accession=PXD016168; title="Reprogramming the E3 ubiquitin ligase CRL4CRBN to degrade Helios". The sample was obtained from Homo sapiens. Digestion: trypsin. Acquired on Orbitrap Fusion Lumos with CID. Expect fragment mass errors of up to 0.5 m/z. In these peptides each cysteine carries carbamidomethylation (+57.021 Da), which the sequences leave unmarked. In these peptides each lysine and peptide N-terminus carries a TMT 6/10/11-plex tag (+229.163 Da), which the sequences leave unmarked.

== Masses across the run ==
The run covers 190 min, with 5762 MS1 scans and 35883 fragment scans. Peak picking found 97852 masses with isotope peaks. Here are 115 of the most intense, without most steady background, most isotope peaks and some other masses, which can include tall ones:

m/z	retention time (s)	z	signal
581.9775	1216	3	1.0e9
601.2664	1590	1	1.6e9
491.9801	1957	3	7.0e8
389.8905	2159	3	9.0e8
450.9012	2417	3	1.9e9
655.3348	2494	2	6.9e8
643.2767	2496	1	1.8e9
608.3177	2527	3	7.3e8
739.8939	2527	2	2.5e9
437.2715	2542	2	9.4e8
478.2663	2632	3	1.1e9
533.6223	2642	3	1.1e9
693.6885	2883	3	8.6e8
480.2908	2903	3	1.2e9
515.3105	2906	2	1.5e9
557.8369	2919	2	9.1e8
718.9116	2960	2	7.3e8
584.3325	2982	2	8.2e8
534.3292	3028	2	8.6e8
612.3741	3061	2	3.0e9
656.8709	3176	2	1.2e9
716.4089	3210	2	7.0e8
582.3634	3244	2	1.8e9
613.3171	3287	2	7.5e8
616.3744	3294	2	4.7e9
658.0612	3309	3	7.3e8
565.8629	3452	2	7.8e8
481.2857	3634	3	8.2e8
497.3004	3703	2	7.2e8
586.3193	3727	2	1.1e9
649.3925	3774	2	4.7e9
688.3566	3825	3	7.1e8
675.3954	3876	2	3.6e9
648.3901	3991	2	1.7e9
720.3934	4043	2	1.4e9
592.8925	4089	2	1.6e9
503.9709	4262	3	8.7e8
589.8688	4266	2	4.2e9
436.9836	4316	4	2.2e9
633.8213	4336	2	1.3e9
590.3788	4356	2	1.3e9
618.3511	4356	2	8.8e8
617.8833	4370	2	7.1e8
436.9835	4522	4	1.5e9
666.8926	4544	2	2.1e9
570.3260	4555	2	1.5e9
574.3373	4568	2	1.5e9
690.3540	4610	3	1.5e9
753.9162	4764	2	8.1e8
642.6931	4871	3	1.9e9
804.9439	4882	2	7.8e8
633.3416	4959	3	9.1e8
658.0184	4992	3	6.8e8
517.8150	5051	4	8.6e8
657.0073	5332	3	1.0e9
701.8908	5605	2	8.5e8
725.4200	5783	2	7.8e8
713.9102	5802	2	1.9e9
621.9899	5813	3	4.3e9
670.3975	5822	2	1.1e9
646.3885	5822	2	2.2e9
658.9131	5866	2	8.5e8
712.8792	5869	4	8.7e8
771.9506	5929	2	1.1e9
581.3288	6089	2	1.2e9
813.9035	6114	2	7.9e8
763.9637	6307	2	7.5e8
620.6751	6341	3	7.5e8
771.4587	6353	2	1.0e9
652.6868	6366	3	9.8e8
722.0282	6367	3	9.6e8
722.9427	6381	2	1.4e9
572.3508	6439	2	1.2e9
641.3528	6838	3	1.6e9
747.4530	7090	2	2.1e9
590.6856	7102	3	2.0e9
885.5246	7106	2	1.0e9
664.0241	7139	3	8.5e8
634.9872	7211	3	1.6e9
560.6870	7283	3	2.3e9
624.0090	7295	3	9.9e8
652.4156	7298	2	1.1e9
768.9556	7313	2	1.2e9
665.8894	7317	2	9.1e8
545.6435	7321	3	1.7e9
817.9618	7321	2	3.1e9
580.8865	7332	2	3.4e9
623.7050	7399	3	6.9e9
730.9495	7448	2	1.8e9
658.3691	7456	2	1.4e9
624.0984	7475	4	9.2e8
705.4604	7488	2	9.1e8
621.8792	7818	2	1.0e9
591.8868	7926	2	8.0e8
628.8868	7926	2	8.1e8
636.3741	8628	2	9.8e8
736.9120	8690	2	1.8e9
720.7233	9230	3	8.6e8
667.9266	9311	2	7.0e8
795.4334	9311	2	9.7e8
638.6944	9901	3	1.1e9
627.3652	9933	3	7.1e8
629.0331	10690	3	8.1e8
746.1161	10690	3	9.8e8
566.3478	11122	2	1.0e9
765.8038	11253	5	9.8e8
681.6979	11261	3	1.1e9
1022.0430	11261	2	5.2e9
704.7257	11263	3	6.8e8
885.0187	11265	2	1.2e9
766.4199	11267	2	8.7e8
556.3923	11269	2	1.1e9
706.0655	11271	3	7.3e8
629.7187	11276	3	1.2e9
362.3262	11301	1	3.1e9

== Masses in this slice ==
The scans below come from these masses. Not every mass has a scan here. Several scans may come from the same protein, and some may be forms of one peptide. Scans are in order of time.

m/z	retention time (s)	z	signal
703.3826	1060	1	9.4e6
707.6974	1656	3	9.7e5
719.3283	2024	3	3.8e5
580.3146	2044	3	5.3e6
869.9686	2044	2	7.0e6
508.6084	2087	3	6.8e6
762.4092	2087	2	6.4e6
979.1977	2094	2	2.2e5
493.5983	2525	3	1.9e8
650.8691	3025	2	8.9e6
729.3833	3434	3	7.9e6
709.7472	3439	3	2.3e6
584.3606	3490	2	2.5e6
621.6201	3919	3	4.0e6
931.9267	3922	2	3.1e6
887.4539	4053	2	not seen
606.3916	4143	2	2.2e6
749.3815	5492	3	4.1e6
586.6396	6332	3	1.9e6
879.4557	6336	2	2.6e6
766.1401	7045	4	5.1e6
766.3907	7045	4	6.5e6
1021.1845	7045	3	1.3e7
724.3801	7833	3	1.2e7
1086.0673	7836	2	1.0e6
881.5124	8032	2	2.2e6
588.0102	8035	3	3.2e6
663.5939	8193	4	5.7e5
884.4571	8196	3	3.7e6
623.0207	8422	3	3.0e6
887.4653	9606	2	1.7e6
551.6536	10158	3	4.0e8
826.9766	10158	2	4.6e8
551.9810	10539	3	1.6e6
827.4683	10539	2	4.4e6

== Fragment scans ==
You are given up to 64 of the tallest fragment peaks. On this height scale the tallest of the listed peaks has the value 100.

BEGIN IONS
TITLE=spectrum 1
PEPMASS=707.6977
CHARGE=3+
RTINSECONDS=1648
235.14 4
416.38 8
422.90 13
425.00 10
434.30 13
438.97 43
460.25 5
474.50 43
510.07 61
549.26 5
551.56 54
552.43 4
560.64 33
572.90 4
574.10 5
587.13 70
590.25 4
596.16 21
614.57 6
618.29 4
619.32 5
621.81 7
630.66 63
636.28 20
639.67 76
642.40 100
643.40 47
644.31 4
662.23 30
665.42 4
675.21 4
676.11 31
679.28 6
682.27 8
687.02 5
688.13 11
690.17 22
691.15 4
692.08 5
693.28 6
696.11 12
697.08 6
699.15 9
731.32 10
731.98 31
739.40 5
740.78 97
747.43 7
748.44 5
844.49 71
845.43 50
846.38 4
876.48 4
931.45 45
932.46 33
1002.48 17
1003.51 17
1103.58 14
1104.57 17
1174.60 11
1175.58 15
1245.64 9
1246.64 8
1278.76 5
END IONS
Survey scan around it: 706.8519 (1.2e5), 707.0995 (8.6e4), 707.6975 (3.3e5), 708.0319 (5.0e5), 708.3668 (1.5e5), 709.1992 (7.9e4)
Call: SVPEPHAATASPPTDGTTR [almost certain]
Protein: Microtubule-associated protein 1A (MAP1A, P78559)
Assigned peaks: 642.40 = b4, 740.78 = y15^2, 639.67 = b11^2, 844.49 = y8 or b15^2, 510.07 = b8^2, 643.40 = b4 isotope, 931.45 = y9, 438.97 = b6^2, 474.50 = b7^2, 932.46 = y9 isotope, 560.64 = b9^2, 596.16 = b10^2, 1002.48 = y10, 1103.58 = y11, 422.90 = y8^2, 434.30 = y4, 1174.60 = y12, 688.13 = b12^2, 731.32 = y15-H2O^2, 1245.64 = y13, 1246.64 = y13 isotope, 416.38 = b2, 747.43 = y7, 692.08 = y14^2, 739.40 = b5, 549.26 = y5, 876.48 = b6

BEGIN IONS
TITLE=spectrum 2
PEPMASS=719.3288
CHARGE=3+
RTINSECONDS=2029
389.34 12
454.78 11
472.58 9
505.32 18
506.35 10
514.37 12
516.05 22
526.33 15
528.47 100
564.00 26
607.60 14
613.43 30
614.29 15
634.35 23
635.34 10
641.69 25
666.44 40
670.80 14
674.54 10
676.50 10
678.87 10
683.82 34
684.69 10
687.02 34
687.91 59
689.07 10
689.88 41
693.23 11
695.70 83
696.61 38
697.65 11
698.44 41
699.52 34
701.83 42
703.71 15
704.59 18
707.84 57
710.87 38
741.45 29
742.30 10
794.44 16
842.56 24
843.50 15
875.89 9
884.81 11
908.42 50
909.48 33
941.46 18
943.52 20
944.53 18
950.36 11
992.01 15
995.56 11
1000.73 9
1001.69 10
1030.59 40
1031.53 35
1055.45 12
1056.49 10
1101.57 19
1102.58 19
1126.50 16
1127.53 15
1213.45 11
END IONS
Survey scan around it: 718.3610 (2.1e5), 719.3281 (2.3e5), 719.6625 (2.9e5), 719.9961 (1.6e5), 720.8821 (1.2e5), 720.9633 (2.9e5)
Call: CDECNFASTTQSHLTR [almost certain]
Protein: Zinc finger protein 407 (ZNF407, Q9C0G0)
Assigned peaks: 908.42 = b5, 1030.59 = y9, 909.48 = b5 isotope, 613.43 = y5, 741.45 = y6, 842.56 = y7, 634.35 = b3, 516.05 = y9^2, 943.52 = y8, 1101.57 = y10, 505.32 = b2, 1126.50 = b7, 794.44 = b4, 614.29 = y5 isotope, 526.33 = y4, 843.50 = y7 isotope, 607.60 = b8^2, 389.34 = y3, 1055.45 = b6, 1213.45 = b8, 635.34 = b3 isotope, 742.30 = y6 isotope, 472.58 = y8^2

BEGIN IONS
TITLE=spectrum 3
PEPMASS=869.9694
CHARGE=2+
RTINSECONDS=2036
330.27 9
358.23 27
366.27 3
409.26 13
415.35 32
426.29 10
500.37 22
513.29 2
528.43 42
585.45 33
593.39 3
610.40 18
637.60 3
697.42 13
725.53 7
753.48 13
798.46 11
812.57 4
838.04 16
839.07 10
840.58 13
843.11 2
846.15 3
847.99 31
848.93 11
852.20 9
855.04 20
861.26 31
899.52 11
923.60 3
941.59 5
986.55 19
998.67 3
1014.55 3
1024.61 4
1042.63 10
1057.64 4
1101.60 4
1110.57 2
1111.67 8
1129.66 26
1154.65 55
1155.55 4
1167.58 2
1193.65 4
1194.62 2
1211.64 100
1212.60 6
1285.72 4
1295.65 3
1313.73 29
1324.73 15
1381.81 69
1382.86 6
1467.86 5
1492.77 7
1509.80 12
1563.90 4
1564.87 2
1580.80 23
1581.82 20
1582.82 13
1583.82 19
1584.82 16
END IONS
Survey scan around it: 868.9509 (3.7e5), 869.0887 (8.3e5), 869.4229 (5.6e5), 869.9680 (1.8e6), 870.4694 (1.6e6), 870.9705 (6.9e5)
Call: QGLGPASTTSPSPGPR [almost certain]
Protein: Rho GTPase-activating protein 4 (ARHGAP4, P98171)
Assigned peaks: 1211.64 = y13, 1381.81 = y15, 1154.65 = y12, 528.43 = b3, 585.45 = b4, 415.35 = b2, 861.26 = p-H2O^2, 1313.73 = b12, 358.23 = b1, 1129.66 = b10, 500.37 = a3, 986.55 = y10, 610.40 = y6, 1324.73 = y14, 840.58 = b7, 753.48 = b6, 697.42 = y7, 409.26 = y4-NH3, 798.46 = y8, 899.52 = y9, 1042.63 = b9, 426.29 = y4, 330.27 = a1, 1111.67 = b10-H2O, 725.53 = a6, 1212.60 = y13 isotope, 941.59 = b8, 1467.86 = b14, 1155.55 = y12 isotope, 1285.72 = a12, 1024.61 = b9-H2O, 1057.64 = y11, 1193.65 = y13-H2O, 1101.60 = a10, 812.57 = a7, 923.60 = b8-H2O, 593.39 = y6-NH3, 1295.65 = b12-H2O, 1014.55 = a9, 513.29 = y5, 1564.87 = b15

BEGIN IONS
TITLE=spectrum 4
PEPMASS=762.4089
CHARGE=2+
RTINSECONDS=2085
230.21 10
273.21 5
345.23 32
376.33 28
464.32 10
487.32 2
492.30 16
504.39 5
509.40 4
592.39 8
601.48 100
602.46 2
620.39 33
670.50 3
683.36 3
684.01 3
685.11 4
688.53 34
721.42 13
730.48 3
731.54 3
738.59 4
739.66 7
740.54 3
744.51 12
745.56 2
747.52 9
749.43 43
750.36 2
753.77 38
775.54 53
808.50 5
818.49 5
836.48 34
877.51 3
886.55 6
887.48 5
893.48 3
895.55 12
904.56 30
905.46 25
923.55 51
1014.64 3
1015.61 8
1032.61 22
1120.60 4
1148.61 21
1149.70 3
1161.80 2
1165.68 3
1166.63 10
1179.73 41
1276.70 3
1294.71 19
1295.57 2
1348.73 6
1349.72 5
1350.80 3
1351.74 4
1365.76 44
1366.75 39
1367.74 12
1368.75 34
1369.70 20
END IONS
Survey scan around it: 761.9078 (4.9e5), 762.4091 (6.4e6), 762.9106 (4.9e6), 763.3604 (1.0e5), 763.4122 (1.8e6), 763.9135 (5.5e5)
Call: DFQESSPQK [almost certain]
Protein: Microtubule-associated protein 1A (MAP1A, P78559)
Assigned peaks: 601.48 = y3, 775.54 = y5, 923.55 = b6, 749.43 = b4, 1179.73 = y8, 753.77 = p-H2O^2, 688.53 = y4, 836.48 = b5, 620.39 = b3, 345.23 = b1, 904.56 = y6, 376.33 = y1, 1032.61 = y7, 1148.61 = b8, 492.30 = b2, 721.42 = a4, 895.55 = a6, 464.32 = a2, 592.39 = a3, 1015.61 = y7-NH3, 886.55 = y6-H2O, 808.50 = a5, 504.39 = y2, 818.49 = b5-H2O, 1120.60 = a8, 1014.64 = y7-H2O, 670.50 = y4-H2O, 1149.70 = b8 isotope, 750.36 = b4 isotope, 1161.80 = y8-H2O, 487.32 = y2-NH3

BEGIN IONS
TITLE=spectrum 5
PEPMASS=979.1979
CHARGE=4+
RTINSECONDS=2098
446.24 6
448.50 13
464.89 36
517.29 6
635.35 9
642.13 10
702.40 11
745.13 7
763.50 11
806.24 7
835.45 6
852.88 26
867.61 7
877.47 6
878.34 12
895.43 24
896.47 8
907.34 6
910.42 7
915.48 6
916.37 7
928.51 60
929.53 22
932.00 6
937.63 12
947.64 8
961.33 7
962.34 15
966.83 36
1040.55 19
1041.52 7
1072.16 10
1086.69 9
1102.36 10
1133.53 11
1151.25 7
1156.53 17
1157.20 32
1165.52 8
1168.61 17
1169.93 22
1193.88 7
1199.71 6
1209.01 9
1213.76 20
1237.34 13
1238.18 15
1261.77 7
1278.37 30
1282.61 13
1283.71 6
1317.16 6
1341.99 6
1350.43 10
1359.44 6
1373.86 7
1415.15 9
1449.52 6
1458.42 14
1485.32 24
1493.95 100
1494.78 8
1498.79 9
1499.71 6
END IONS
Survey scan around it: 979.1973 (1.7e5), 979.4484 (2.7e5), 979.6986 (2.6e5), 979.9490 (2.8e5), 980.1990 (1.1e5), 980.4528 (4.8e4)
Call: unidentified

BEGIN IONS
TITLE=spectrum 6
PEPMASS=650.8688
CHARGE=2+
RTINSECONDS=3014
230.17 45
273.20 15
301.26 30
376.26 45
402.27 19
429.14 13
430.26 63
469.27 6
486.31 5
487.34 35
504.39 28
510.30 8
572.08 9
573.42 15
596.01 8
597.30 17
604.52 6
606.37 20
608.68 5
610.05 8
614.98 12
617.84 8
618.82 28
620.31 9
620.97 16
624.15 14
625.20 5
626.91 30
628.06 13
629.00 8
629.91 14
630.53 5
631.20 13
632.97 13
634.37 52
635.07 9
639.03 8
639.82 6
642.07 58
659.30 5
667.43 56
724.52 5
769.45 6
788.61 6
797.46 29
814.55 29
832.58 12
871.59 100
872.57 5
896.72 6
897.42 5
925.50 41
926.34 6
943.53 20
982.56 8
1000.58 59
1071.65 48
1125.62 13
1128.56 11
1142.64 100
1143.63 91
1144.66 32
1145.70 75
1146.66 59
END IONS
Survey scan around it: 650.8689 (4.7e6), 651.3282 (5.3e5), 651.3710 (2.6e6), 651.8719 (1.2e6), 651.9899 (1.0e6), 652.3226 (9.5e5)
Call: AEGFYQK [almost certain]
Protein: Microtubule-associated protein 1A (MAP1A, P78559)
Assigned peaks: 871.59 = y5, 430.26 = b2, 1000.58 = y6, 642.07 = p-H2O^2, 667.43 = y3, 634.37 = b4, 376.26 = y1, 925.50 = b6, 487.34 = b3, 301.26 = b1, 797.46 = b5, 814.55 = y4, 504.39 = y2, 606.37 = a4, 402.27 = a2, 273.20 = a1, 982.56 = y6-H2O, 469.27 = b3-H2O, 926.34 = b6 isotope, 769.45 = a5, 486.31 = y2-H2O, 872.57 = y5 isotope, 897.42 = a6

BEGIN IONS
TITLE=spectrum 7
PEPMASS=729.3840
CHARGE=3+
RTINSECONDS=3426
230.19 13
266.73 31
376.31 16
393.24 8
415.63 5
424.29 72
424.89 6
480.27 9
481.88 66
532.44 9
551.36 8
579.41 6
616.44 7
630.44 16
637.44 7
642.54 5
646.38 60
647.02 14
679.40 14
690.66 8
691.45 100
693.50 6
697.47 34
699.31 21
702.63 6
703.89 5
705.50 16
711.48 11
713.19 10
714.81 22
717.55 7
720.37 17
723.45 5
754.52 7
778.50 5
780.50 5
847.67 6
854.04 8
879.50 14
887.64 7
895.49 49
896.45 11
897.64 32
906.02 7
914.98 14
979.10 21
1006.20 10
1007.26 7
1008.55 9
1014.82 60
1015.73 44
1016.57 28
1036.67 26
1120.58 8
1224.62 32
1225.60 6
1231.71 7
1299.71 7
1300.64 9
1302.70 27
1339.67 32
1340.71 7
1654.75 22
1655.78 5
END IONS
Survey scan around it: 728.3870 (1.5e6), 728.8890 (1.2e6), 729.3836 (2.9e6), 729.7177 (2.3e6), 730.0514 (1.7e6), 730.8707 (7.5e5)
Call: YSAQTDITDDSLDRK [almost certain]
Protein: Microtubule-associated protein 1A (MAP1A, P78559)
Assigned peaks: 424.29 = y5^2, 481.88 = y6^2, 646.38 = y9^2, 895.49 = b6, 1339.67 = b10, 897.64 = y14^2, 1224.62 = b9, 266.73 = y2^2, 1654.75 = b13, 630.44 = y3-NH3, 376.31 = y1, 679.40 = b4, 896.45 = b6 isotope, 1008.55 = b7, 480.27 = b2, 532.44 = y2, 393.24 = b1, 854.04 = y13^2, 551.36 = b3, 1340.71 = b10 isotope, 754.52 = y11^2, 637.44 = y9-H2O^2, 906.02 = b14^2, 847.67 = y5, 1225.60 = b9 isotope, 703.89 = y10^2, 780.50 = b5, 1655.78 = b13 isotope, 723.45 = p-H2O^3

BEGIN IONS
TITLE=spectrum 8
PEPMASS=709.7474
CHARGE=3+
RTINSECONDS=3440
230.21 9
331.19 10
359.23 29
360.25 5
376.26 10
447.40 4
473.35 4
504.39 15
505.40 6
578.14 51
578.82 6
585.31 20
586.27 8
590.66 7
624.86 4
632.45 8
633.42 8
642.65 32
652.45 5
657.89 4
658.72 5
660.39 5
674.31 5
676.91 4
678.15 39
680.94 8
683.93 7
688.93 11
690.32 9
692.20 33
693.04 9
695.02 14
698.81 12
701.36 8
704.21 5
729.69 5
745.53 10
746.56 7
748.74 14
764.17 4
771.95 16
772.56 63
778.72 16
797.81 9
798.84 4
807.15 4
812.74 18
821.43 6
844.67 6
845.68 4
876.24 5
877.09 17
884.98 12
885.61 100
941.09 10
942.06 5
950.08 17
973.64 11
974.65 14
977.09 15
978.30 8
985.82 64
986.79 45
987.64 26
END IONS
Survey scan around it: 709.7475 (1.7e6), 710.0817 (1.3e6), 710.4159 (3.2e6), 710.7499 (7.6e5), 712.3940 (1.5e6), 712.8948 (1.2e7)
Call: EPEPKDEVLQQK [almost certain]
Protein: Microtubule-associated protein 1A (MAP1A, P78559)
Assigned peaks: 578.14 = b6^2, 692.20 = b8^2, 642.65 = b7^2, 359.23 = b1, 585.31 = b3, 812.74 = b10^2, 771.95 = y9^2, 504.39 = y2, 748.74 = b9^2, 884.98 = y11^2, 973.64 = y6, 745.53 = y4, 376.26 = y1, 331.19 = a1, 633.42 = b7-H2O^2, 632.45 = y3, 586.27 = b3 isotope, 844.67 = y5, 505.40 = y2 isotope, 360.25 = b1 isotope

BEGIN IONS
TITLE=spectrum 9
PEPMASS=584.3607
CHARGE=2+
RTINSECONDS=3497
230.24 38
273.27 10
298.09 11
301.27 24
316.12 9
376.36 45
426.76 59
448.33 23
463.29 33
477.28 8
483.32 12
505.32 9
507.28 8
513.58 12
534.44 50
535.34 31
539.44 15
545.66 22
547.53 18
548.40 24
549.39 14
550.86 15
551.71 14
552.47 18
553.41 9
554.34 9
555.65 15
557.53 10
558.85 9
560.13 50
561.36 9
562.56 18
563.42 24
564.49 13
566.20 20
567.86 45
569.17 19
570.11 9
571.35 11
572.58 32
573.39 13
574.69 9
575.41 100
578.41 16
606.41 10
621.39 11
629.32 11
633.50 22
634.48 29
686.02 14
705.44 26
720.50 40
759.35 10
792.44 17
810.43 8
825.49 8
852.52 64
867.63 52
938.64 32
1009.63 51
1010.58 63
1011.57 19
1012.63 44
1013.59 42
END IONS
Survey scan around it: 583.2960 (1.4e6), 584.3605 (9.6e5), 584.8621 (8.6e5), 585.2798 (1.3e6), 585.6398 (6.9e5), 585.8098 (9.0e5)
Call: AFSVASK [almost certain]
Protein: Zinc finger protein 672 (ZNF672, Q499Z4)
Assigned peaks: 575.41 = p-H2O^2, 867.63 = y6, 534.44 = y3, 376.36 = y1, 720.50 = y5, 463.29 = y2, 634.48 = b4, 705.44 = b5, 301.27 = b1, 448.33 = b2, 633.50 = y4, 792.44 = b6, 273.27 = a1, 606.41 = a4, 507.28 = a3

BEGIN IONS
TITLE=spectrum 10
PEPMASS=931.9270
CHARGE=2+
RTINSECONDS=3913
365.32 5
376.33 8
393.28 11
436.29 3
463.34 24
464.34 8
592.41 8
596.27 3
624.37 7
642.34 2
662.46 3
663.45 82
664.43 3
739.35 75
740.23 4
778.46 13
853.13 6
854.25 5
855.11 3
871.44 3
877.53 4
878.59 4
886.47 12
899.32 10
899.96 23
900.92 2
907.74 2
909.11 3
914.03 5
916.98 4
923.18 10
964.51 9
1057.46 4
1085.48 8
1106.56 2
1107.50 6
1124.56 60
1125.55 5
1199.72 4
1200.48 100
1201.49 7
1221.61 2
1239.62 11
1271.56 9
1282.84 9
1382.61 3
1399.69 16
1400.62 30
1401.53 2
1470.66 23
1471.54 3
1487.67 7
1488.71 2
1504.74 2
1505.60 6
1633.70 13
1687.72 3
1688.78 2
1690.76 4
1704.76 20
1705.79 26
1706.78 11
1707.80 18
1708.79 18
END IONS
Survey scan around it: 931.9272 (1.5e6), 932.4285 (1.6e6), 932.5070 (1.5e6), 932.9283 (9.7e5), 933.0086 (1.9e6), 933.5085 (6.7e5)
Call: YACDCWDAESK [almost certain]
Protein: Glycine--tRNA ligase (GARS1, P41250)
Assigned peaks: 1200.48 = b7, 663.45 = y4, 739.35 = b4, 1124.56 = y7, 1400.62 = b9, 463.34 = y2, 1470.66 = y10, 1399.69 = y9, 778.46 = y5, 393.28 = b1, 1239.62 = y8, 923.18 = p-H2O^2, 899.32 = b5, 1271.56 = b8, 964.51 = y6, 464.34 = b2, 592.41 = y3, 1085.48 = b6, 376.33 = y1, 1487.67 = b10, 1201.49 = b7 isotope, 624.37 = b3, 1107.50 = y7-NH3, 1125.55 = y7 isotope, 365.32 = a1, 1057.46 = a6, 740.23 = b4 isotope, 664.43 = y4 isotope, 596.27 = a3, 436.29 = a2, 1471.54 = y10 isotope, 871.44 = a5, 1488.71 = b10 isotope, 1221.61 = y8-H2O, 1401.53 = b9 isotope, 1106.56 = y7-H2O

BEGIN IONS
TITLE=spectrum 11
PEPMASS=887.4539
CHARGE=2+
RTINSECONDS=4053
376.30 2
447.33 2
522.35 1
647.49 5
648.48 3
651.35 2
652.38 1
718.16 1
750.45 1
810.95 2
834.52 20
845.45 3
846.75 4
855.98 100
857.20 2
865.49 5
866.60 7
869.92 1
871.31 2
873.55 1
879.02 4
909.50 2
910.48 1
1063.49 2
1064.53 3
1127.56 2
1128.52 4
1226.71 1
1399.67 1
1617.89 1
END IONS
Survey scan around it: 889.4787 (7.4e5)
Call: YEEVDM(+15.99)DSLAK [highly likely]
Protein: 5-taurinomethyluridine-[tRNA] synthase subunit MTO1, mitochondrial (MTO1, Q9Y2Z2)
Assigned peaks: 647.49 = y4, 865.49 = b5, 376.30 = y1, 447.33 = y2, 1127.56 = b7, 651.35 = b3, 522.35 = b2, 750.45 = b4

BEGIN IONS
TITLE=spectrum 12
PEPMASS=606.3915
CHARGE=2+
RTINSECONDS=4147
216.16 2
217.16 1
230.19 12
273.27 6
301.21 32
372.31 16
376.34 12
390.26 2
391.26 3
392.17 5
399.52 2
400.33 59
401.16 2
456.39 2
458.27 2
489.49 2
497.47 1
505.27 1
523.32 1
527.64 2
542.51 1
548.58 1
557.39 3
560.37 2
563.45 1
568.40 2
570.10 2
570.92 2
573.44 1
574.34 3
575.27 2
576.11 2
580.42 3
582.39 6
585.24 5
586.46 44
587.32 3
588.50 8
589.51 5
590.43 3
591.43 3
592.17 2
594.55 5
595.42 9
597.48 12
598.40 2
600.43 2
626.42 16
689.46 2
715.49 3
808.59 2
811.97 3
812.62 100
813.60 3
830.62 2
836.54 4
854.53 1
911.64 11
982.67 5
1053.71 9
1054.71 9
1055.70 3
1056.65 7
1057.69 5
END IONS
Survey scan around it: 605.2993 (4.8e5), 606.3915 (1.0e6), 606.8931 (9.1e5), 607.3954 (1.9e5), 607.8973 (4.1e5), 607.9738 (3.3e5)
Call: AVPEPLK [almost certain]
Protein: 5-taurinomethyluridine-[tRNA] synthase subunit MTO1, mitochondrial (MTO1, Q9Y2Z2) (or a close relative)
Assigned peaks: 812.62 = y5, 400.33 = b2, 586.46 = y3, 301.21 = b1, 626.42 = b4, 372.31 = a2, 597.48 = p-H2O^2, 376.34 = y1, 911.64 = y6, 273.27 = a1, 836.54 = b6, 813.60 = y5 isotope, 587.32 = y3 isotope, 715.49 = y4, 489.49 = y2, 401.16 = b2 isotope

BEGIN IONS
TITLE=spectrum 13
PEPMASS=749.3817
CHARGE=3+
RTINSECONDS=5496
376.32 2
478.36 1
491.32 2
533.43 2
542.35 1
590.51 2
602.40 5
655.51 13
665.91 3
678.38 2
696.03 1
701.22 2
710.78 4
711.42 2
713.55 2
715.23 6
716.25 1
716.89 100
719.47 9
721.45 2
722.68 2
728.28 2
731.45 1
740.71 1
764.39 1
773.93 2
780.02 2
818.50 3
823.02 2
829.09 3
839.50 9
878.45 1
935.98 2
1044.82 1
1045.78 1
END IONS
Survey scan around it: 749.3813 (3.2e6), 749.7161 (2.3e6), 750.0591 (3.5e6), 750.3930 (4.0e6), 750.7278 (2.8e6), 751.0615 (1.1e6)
Call: CLVPAS(+79.97)PEQHVEVDK [highly likely]
Protein: Rho GTPase-activating protein 4 (ARHGAP4, P98171)
Assigned peaks: 716.89 = p-H3PO4^3, 655.51 = y9^2, 719.47 = y4, 839.50 = b6-H3PO4, 602.40 = b3, 818.50 = y5, 829.09 = b12^2, 665.91 = b10-H3PO4^2, 376.32 = y1, 823.02 = y12^2, 590.51 = y3

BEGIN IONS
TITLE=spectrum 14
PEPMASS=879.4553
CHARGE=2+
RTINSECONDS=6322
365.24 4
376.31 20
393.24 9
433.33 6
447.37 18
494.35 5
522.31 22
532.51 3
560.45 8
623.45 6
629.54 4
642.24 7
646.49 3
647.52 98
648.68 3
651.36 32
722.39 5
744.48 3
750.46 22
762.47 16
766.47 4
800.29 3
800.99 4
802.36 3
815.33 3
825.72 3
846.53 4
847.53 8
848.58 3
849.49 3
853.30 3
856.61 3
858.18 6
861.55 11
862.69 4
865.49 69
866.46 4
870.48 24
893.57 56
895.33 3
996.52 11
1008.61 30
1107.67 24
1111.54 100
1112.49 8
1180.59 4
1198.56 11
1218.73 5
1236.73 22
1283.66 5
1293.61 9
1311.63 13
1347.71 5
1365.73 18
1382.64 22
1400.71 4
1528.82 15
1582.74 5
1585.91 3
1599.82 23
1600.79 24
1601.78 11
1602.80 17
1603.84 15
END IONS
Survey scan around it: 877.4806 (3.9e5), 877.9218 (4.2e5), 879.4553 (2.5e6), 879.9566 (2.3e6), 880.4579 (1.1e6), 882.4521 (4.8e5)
Compared with scan 11, this peptide measures about 16.00 Da lighter. Shared peaks include scan 11's b2, b3, b4, b5, y1, y2 and y4. Shifted by that mass: that scan's b7 to 1111.54.
Call: YEEVDMDSLAK [almost certain]
Protein: 5-taurinomethyluridine-[tRNA] synthase subunit MTO1, mitochondrial (MTO1, Q9Y2Z2)
Assigned peaks: 1111.54 = b7, 647.52 = y4, 865.49 = b5, 893.57 = y6, 651.36 = b3, 1008.61 = y7, 1107.67 = y8, 870.48 = p-H2O^2, 1382.64 = b10, 522.31 = b2, 1236.73 = y9, 750.46 = b4, 376.31 = y1, 1365.73 = y10, 447.37 = y2, 762.47 = y5, 1311.63 = b9, 1198.56 = b8, 996.52 = b6, 393.24 = b1, 1293.61 = b9-H2O, 1112.49 = b7 isotope, 847.53 = b5-H2O, 560.45 = y3, 623.45 = a3, 722.39 = a4, 494.35 = a2, 1347.71 = y10-H2O, 1283.66 = a9, 1218.73 = y9-H2O, 365.24 = a1, 866.46 = b5 isotope, 1180.59 = b8-H2O, 629.54 = y4-H2O, 648.68 = y4 isotope, 848.58 = b5-H2O isotope, 744.48 = y5-H2O

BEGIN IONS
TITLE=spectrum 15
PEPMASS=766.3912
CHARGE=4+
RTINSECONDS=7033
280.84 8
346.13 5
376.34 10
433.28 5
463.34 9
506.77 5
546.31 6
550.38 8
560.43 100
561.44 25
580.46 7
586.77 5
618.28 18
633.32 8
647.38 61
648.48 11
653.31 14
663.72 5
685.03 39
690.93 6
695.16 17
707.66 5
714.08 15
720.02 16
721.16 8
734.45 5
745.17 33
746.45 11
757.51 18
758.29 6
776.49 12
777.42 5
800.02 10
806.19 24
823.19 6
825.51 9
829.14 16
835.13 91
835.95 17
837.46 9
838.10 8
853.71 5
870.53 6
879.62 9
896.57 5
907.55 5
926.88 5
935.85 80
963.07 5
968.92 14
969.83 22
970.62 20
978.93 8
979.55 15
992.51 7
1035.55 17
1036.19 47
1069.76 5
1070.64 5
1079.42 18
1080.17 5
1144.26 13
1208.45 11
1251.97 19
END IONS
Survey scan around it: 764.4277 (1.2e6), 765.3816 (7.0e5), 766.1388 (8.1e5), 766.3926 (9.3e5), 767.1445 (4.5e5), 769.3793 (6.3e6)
Call: DRWPEVSPEDTQSLSLSEESPSK isolated at M+1 [highly likely]; or DRWPEVSPEDTQ(+0.98)SLSLSEESPSK [less likely]
The 1 Da shift has two readings: isotope or deamidation.
Protein: Microtubule-associated protein 1A (MAP1A, P78559)
Assigned peaks for the leading candidate: 560.43 = y3, 835.13 = b12^2, 935.85 = b14^2, 647.38 = y4, 561.44 = y3 isotope, 1251.97 = b20^2, 1079.42 = b17^2, 1035.55 = b16^2, 653.31 = y10^2, 776.49 = y5, 648.48 = y4 isotope, 1208.45 = b19^2, 376.34 = y1, 463.34 = y2, 280.84 = y3^2, 978.93 = b15^2, 550.38 = b7^2, 992.51 = y7, 506.77 = b6^2, 777.42 = y5 isotope, 896.57 = b5-NH3

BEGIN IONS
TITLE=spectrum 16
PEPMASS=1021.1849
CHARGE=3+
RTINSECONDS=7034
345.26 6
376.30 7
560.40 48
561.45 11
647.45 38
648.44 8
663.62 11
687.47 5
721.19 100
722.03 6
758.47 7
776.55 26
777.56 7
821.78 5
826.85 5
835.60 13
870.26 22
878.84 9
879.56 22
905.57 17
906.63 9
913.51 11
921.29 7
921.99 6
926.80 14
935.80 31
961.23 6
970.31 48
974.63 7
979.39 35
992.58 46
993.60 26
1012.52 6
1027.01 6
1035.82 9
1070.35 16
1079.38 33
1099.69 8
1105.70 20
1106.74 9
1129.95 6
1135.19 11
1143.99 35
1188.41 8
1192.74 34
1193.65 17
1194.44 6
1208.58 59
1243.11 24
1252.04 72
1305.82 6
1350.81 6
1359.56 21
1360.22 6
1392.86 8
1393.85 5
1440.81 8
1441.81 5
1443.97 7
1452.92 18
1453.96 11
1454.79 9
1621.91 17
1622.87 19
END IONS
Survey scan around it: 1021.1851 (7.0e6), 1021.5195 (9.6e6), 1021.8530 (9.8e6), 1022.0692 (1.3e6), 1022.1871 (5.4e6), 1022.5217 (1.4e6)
Call: DRWPEVSPEDTQSLSLSEESPSK [almost certain]
Protein: Microtubule-associated protein 1A (MAP1A, P78559)
Assigned peaks: 721.19 = b10^2, 1252.04 = b20^2, 970.31 = b15-H2O^2, 560.40 = y3, 992.58 = y7, 647.45 = y4, 979.39 = b15^2, 1143.99 = b18^2, 1192.74 = y9, 1079.38 = b17^2, 935.80 = b14^2, 993.60 = y7 isotope, 776.55 = y5, 870.26 = b13-H2O^2, 1359.56 = y22^2, 1105.70 = y8, 1622.87 = y13 isotope, 1193.65 = y9 isotope, 905.57 = y6, 1621.91 = y13, 1070.35 = b17-H2O^2, 926.80 = b14-H2O^2, 835.60 = b12^2, 663.62 = b9^2, 913.51 = b5, 561.45 = y3 isotope, 1106.74 = y8 isotope, 906.63 = y6 isotope, 1035.82 = b16^2, 878.84 = b13^2, 1188.41 = y20^2, 1392.86 = y11, 648.44 = y4 isotope, 1099.69 = b7, 1440.81 = b10, 758.47 = y5-H2O, 974.63 = y7-H2O, 376.30 = y1, 777.56 = y5 isotope, 1012.52 = b6, 1305.82 = y10, 345.26 = b1, 1441.81 = b10 isotope, 687.47 = b3, 1393.85 = y11 isotope

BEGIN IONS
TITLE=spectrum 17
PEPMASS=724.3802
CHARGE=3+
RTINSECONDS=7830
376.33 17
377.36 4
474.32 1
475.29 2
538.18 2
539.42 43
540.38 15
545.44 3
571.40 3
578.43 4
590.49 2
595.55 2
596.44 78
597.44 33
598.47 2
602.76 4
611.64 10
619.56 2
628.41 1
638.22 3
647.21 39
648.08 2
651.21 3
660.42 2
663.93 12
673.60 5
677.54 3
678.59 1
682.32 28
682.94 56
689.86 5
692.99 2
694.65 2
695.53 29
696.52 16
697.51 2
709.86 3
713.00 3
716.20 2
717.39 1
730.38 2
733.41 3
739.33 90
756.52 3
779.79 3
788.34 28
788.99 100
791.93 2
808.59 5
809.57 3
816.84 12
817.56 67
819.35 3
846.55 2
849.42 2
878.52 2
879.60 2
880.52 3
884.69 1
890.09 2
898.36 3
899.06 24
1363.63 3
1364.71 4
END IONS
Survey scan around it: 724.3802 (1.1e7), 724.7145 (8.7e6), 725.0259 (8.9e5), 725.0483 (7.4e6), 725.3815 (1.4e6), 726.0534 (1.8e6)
Call: LMADGTCQDAAIVGYK [almost certain]
Protein: Profilin-1 (PFN1, P07737)
Assigned peaks: 739.33 = b12^2, 596.44 = y3, 539.42 = y2, 647.21 = b10^2, 695.53 = y4, 788.34 = b13^2, 682.32 = b11^2, 376.33 = y1, 696.52 = y4 isotope, 540.38 = y2 isotope, 816.84 = b14^2, 611.64 = b9^2, 808.59 = y5, 377.36 = y1 isotope, 578.43 = y3-H2O, 545.44 = b3, 1363.63 = b11, 756.52 = y12^2, 809.57 = y5 isotope, 660.42 = b4, 474.32 = b2

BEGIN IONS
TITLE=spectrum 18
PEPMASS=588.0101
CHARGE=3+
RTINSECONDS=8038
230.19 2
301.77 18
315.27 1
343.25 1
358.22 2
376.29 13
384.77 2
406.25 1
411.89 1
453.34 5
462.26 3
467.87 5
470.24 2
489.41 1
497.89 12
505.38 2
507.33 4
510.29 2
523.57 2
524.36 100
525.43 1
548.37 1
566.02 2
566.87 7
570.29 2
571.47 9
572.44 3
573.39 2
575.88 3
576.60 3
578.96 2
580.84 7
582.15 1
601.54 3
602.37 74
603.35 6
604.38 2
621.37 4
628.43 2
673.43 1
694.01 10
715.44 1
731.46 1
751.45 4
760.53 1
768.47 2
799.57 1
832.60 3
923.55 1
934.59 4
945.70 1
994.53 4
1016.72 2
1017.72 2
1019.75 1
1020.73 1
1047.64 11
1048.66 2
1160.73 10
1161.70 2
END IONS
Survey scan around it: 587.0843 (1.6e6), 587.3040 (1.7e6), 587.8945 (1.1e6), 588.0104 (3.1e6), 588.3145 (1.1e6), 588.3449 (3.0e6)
Call: YINEANLIPEK [almost certain]
Protein: Centrosomal protein of 295 kDa (CEP295, Q9C0D2)
Assigned peaks: 524.36 = b7^2, 602.37 = y3, 301.77 = y3^2, 376.29 = y1, 1047.64 = b7, 694.01 = b10^2, 1160.73 = b8, 580.84 = b8^2, 467.87 = b6^2, 507.33 = y7^2, 934.59 = b6, 505.38 = y2, 1048.66 = b7 isotope, 1161.70 = b8 isotope

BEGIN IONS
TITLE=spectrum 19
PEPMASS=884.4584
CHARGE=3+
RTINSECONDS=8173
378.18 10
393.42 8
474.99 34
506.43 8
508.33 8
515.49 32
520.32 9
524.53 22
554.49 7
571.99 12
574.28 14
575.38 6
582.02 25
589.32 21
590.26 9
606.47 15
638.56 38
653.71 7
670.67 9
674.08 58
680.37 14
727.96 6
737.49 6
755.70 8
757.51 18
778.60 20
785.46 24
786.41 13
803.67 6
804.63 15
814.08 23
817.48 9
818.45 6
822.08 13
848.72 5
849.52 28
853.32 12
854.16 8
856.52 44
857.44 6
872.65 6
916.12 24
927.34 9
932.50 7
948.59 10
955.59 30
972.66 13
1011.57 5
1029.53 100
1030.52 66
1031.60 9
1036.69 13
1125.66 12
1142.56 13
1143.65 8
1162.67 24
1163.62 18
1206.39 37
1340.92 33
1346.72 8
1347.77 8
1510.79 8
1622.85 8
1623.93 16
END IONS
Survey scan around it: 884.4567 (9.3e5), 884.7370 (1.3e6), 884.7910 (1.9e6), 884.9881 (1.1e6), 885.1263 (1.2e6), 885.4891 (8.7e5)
Call: GSSGAPVYVDLAYIPN(+0.98)HCSGK [highly likely]
Protein: Microtubule-associated protein 1A (MAP1A, P78559)
Assigned peaks: 1029.53 = y7, 1030.52 = y7 isotope, 674.08 = b12^2, 638.56 = b11^2, 474.99 = b8^2, 515.49 = y7^2, 582.02 = b10^2, 1162.67 = b10, 785.46 = b7, 524.53 = b9^2, 589.32 = b5, 1163.62 = b10 isotope, 757.51 = a7, 680.37 = y4, 786.41 = b7 isotope, 1142.56 = y8, 571.99 = y8^2, 1125.66 = y8-NH3, 948.59 = b8, 520.32 = y3, 817.48 = y5, 590.26 = b5 isotope, 755.70 = b13^2, 1346.72 = b12, 1622.85 = b14, 1347.77 = b12 isotope, 393.42 = b7^2, 1143.65 = y8 isotope, 932.50 = y6, 818.45 = y5 isotope, 1011.57 = y7-H2O

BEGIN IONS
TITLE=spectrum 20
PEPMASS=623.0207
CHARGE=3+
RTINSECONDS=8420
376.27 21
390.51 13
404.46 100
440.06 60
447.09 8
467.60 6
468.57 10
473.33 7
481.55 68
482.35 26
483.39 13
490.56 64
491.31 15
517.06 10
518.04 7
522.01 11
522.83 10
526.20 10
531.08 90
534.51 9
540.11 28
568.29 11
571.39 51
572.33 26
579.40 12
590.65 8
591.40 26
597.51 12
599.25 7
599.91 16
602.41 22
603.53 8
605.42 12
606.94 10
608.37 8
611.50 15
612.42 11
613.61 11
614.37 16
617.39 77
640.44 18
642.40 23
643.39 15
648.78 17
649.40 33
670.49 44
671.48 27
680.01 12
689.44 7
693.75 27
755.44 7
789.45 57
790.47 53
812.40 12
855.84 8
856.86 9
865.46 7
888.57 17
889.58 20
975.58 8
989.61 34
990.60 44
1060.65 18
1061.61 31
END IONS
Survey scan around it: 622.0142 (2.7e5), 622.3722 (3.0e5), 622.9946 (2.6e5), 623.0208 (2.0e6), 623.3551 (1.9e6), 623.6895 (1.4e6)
Call: VLEVHATVFCPPLR [almost certain]
Protein: Rho GTPase-activating protein 4 (ARHGAP4, P98171)
Assigned peaks: 404.46 = b5^2, 531.08 = y9^2, 617.39 = p-H2O^3, 481.55 = b7-H2O^2, 490.56 = b7^2, 440.06 = b6^2, 789.45 = y6, 571.39 = b3, 670.49 = b4, 989.61 = y8, 540.11 = b8^2, 693.75 = b10^2, 482.35 = y4, 642.40 = y5, 1060.65 = y9, 888.57 = y7, 599.25 = y10^2

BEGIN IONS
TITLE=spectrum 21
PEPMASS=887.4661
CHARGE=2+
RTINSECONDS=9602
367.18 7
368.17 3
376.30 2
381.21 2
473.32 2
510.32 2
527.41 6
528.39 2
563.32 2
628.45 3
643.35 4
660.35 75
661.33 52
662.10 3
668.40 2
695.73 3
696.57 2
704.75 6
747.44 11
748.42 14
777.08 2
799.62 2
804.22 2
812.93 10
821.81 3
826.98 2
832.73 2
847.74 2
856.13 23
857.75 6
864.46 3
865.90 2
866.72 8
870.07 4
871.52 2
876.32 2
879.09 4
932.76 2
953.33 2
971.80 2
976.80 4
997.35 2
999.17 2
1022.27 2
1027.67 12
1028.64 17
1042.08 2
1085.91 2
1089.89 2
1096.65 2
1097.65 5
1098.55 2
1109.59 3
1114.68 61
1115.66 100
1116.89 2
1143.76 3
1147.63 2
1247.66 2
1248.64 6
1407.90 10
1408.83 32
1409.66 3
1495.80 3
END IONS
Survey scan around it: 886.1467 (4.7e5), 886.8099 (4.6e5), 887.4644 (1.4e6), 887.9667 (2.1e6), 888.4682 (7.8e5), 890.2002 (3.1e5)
Call: SPITGNDLSPPVSFN [almost certain]
Protein: Glycine--tRNA ligase (GARS1, P41250)
Assigned peaks: 660.35 = y6, 1114.68 = b9, 1027.67 = b8, 747.44 = y7, 1407.90 = b12, 367.18 = y3, 527.41 = b3, 1097.65 = b9-NH3, 643.35 = y6-NH3, 628.45 = b4, 1096.65 = b9-H2O, 528.39 = b3 isotope, 1247.66 = y12, 1098.55 = b9-NH3 isotope, 563.32 = y5

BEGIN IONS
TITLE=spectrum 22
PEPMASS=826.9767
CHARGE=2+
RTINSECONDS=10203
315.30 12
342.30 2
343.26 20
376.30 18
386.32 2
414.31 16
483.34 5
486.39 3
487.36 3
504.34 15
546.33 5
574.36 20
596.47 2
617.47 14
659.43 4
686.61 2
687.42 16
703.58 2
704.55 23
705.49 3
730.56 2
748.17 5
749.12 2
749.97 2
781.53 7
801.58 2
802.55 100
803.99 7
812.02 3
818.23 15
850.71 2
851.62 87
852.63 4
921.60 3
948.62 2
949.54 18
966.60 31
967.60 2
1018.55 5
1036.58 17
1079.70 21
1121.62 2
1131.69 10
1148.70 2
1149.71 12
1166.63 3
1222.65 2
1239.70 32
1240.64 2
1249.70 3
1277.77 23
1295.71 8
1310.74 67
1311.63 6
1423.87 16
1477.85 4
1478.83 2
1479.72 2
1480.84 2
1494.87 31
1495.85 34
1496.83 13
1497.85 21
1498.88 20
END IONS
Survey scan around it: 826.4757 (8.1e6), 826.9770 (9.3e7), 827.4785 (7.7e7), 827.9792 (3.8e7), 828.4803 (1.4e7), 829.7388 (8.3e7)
Call: IACLDFSLQK [almost certain]
Protein: T-complex protein 1 subunit alpha (TCP1, P17987)
Assigned peaks: 802.55 = b5, 851.62 = y5, 1310.74 = y9, 1239.70 = y8, 966.60 = y6, 1277.77 = b9, 704.55 = y4, 1079.70 = y7, 343.26 = b1, 574.36 = b3, 376.30 = y1, 949.54 = b6, 1036.58 = b7, 414.31 = b2, 687.42 = b4, 818.23 = p-H2O^2, 504.34 = y2, 617.47 = y3, 315.30 = a1, 1149.71 = b8, 1131.69 = b8-H2O, 1311.63 = y9 isotope, 1018.55 = b7-H2O, 546.33 = a3, 659.43 = a4, 852.63 = y5 isotope, 921.60 = a6, 487.36 = y2-NH3, 705.49 = y4 isotope, 486.39 = y2-H2O, 1249.70 = a9, 948.62 = y6-H2O, 967.60 = y6 isotope, 1240.64 = y8 isotope, 386.32 = a2, 1222.65 = y8-NH3

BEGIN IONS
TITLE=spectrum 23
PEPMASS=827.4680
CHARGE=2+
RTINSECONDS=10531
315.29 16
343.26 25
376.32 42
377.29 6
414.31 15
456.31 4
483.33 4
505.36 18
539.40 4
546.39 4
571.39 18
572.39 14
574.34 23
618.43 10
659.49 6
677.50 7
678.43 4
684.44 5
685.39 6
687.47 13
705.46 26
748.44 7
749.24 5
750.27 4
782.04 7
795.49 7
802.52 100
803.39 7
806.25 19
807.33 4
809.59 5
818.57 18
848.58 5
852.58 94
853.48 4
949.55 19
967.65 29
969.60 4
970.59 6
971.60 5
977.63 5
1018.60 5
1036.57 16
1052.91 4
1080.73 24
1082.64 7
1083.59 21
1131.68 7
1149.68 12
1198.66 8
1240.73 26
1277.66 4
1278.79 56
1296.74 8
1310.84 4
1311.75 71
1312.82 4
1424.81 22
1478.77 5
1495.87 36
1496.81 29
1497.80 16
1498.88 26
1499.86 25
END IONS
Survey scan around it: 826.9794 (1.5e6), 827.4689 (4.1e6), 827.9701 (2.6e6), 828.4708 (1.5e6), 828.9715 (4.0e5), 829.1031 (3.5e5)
Relative to scan 22, this peptide measures about 0.98 Da heavier. The peaks in common include that scan's b2, b3, b4, b5, b6, b7, b8 and y1.
Call: IACLDFSLQ(+0.98)K [almost certain]
Protein: T-complex protein 1 subunit alpha (TCP1, P17987)
Assigned peaks: 802.52 = b5, 852.58 = y5, 1311.75 = y9, 1278.79 = b9, 376.32 = y1, 967.65 = y6, 705.46 = y4, 1240.73 = y8, 343.26 = b1, 1080.73 = y7, 574.34 = b3, 949.55 = b6, 505.36 = y2, 818.57 = p-H2O^2, 1036.57 = b7, 315.29 = a1, 414.31 = b2, 687.47 = b4, 1149.68 = b8, 618.43 = y3, 1131.68 = b8-H2O, 803.39 = b5 isotope, 659.49 = a4, 377.29 = y1 isotope, 1018.60 = b7-H2O, 853.48 = y5 isotope, 546.39 = a3, 1312.82 = y9 isotope

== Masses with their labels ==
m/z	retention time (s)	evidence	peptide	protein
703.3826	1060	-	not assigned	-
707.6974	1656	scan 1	SVPEPHAATASPPTDGTTR	MAP1A
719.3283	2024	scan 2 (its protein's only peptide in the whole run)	CDECNFASTTQSHLTR	ZNF407 (rests on one peptide)
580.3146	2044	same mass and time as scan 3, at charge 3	QGLGPASTTSPSPGPR	ARHGAP4
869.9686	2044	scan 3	QGLGPASTTSPSPGPR	ARHGAP4
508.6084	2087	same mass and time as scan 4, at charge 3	DFQESSPQK	MAP1A
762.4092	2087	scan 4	DFQESSPQK	MAP1A
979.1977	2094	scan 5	not assigned	-
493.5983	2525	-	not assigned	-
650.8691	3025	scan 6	AEGFYQK	MAP1A
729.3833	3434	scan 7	YSAQTDITDDSLDRK	MAP1A
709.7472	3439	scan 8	EPEPKDEVLQQK	MAP1A
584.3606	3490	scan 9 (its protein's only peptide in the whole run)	AFSVASK	ZNF672 (rests on one peptide)
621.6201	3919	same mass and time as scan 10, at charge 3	YACDCWDAESK	GARS1
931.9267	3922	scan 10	YACDCWDAESK	GARS1
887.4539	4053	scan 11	YEEVDM(+15.99)DSLAK	MTO1
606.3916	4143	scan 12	AVPEPLK	MTO1 (or a close relative)
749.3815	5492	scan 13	CLVPAS(+79.97)PEQHVEVDK	ARHGAP4
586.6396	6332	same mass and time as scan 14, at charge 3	YEEVDMDSLAK	MTO1
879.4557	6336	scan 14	YEEVDMDSLAK	MTO1
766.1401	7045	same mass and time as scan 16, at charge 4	DRWPEVSPEDTQSLSLSEESPSK	MAP1A
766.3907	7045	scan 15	DRWPEVSPEDTQSLSLSEESPSK isolated at M+1	MAP1A
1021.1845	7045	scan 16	DRWPEVSPEDTQSLSLSEESPSK	MAP1A
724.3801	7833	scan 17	LMADGTCQDAAIVGYK	PFN1
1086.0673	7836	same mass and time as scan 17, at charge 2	LMADGTCQDAAIVGYK	PFN1
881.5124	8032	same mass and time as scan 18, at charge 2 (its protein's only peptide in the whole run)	YINEANLIPEK	CEP295 (rests on one peptide)
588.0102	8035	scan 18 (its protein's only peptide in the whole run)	YINEANLIPEK	CEP295 (rests on one peptide)
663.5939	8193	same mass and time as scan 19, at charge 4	GSSGAPVYVDLAYIPN(+0.98)HCSGK	MAP1A
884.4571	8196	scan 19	GSSGAPVYVDLAYIPN(+0.98)HCSGK	MAP1A
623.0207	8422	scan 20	VLEVHATVFCPPLR	ARHGAP4
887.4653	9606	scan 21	SPITGNDLSPPVSFN	GARS1
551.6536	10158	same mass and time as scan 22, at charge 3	IACLDFSLQK	TCP1
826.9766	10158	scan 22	IACLDFSLQK	TCP1
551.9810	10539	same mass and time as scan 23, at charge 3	IACLDFSLQ(+0.98)K	TCP1
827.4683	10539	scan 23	IACLDFSLQ(+0.98)K	TCP1

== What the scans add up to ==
- Scans 1, 4, 6, 7, 8, 15, 16 and 19: 7 peptides of Microtubule-associated protein 1A (MAP1A, P78559). These scans cover residues 677-683, 1184-1206, 1254-1287, 1359-1370, 1757-1765 and 2685-2705 of its 2803 residues.
- Scans 3, 13 and 20: 3 peptides of Rho GTPase-activating protein 4 (ARHGAP4, P98171). These scans cover residues 321-334, 855-869 and 890-905 of its 946 residues.
- Scans 10 and 21: 2 peptides of Glycine--tRNA ligase (GARS1, P41250). These scans cover residues 265-279 and 440-450 of its 739 residues.
- Scans 11, 12 and 14: 2 peptides of 5-taurinomethyluridine-[tRNA] synthase subunit MTO1, mitochondrial (MTO1, Q9Y2Z2). These scans cover residues 578-595 of its 717 residues. 1 of the peptides could also come from a close relative.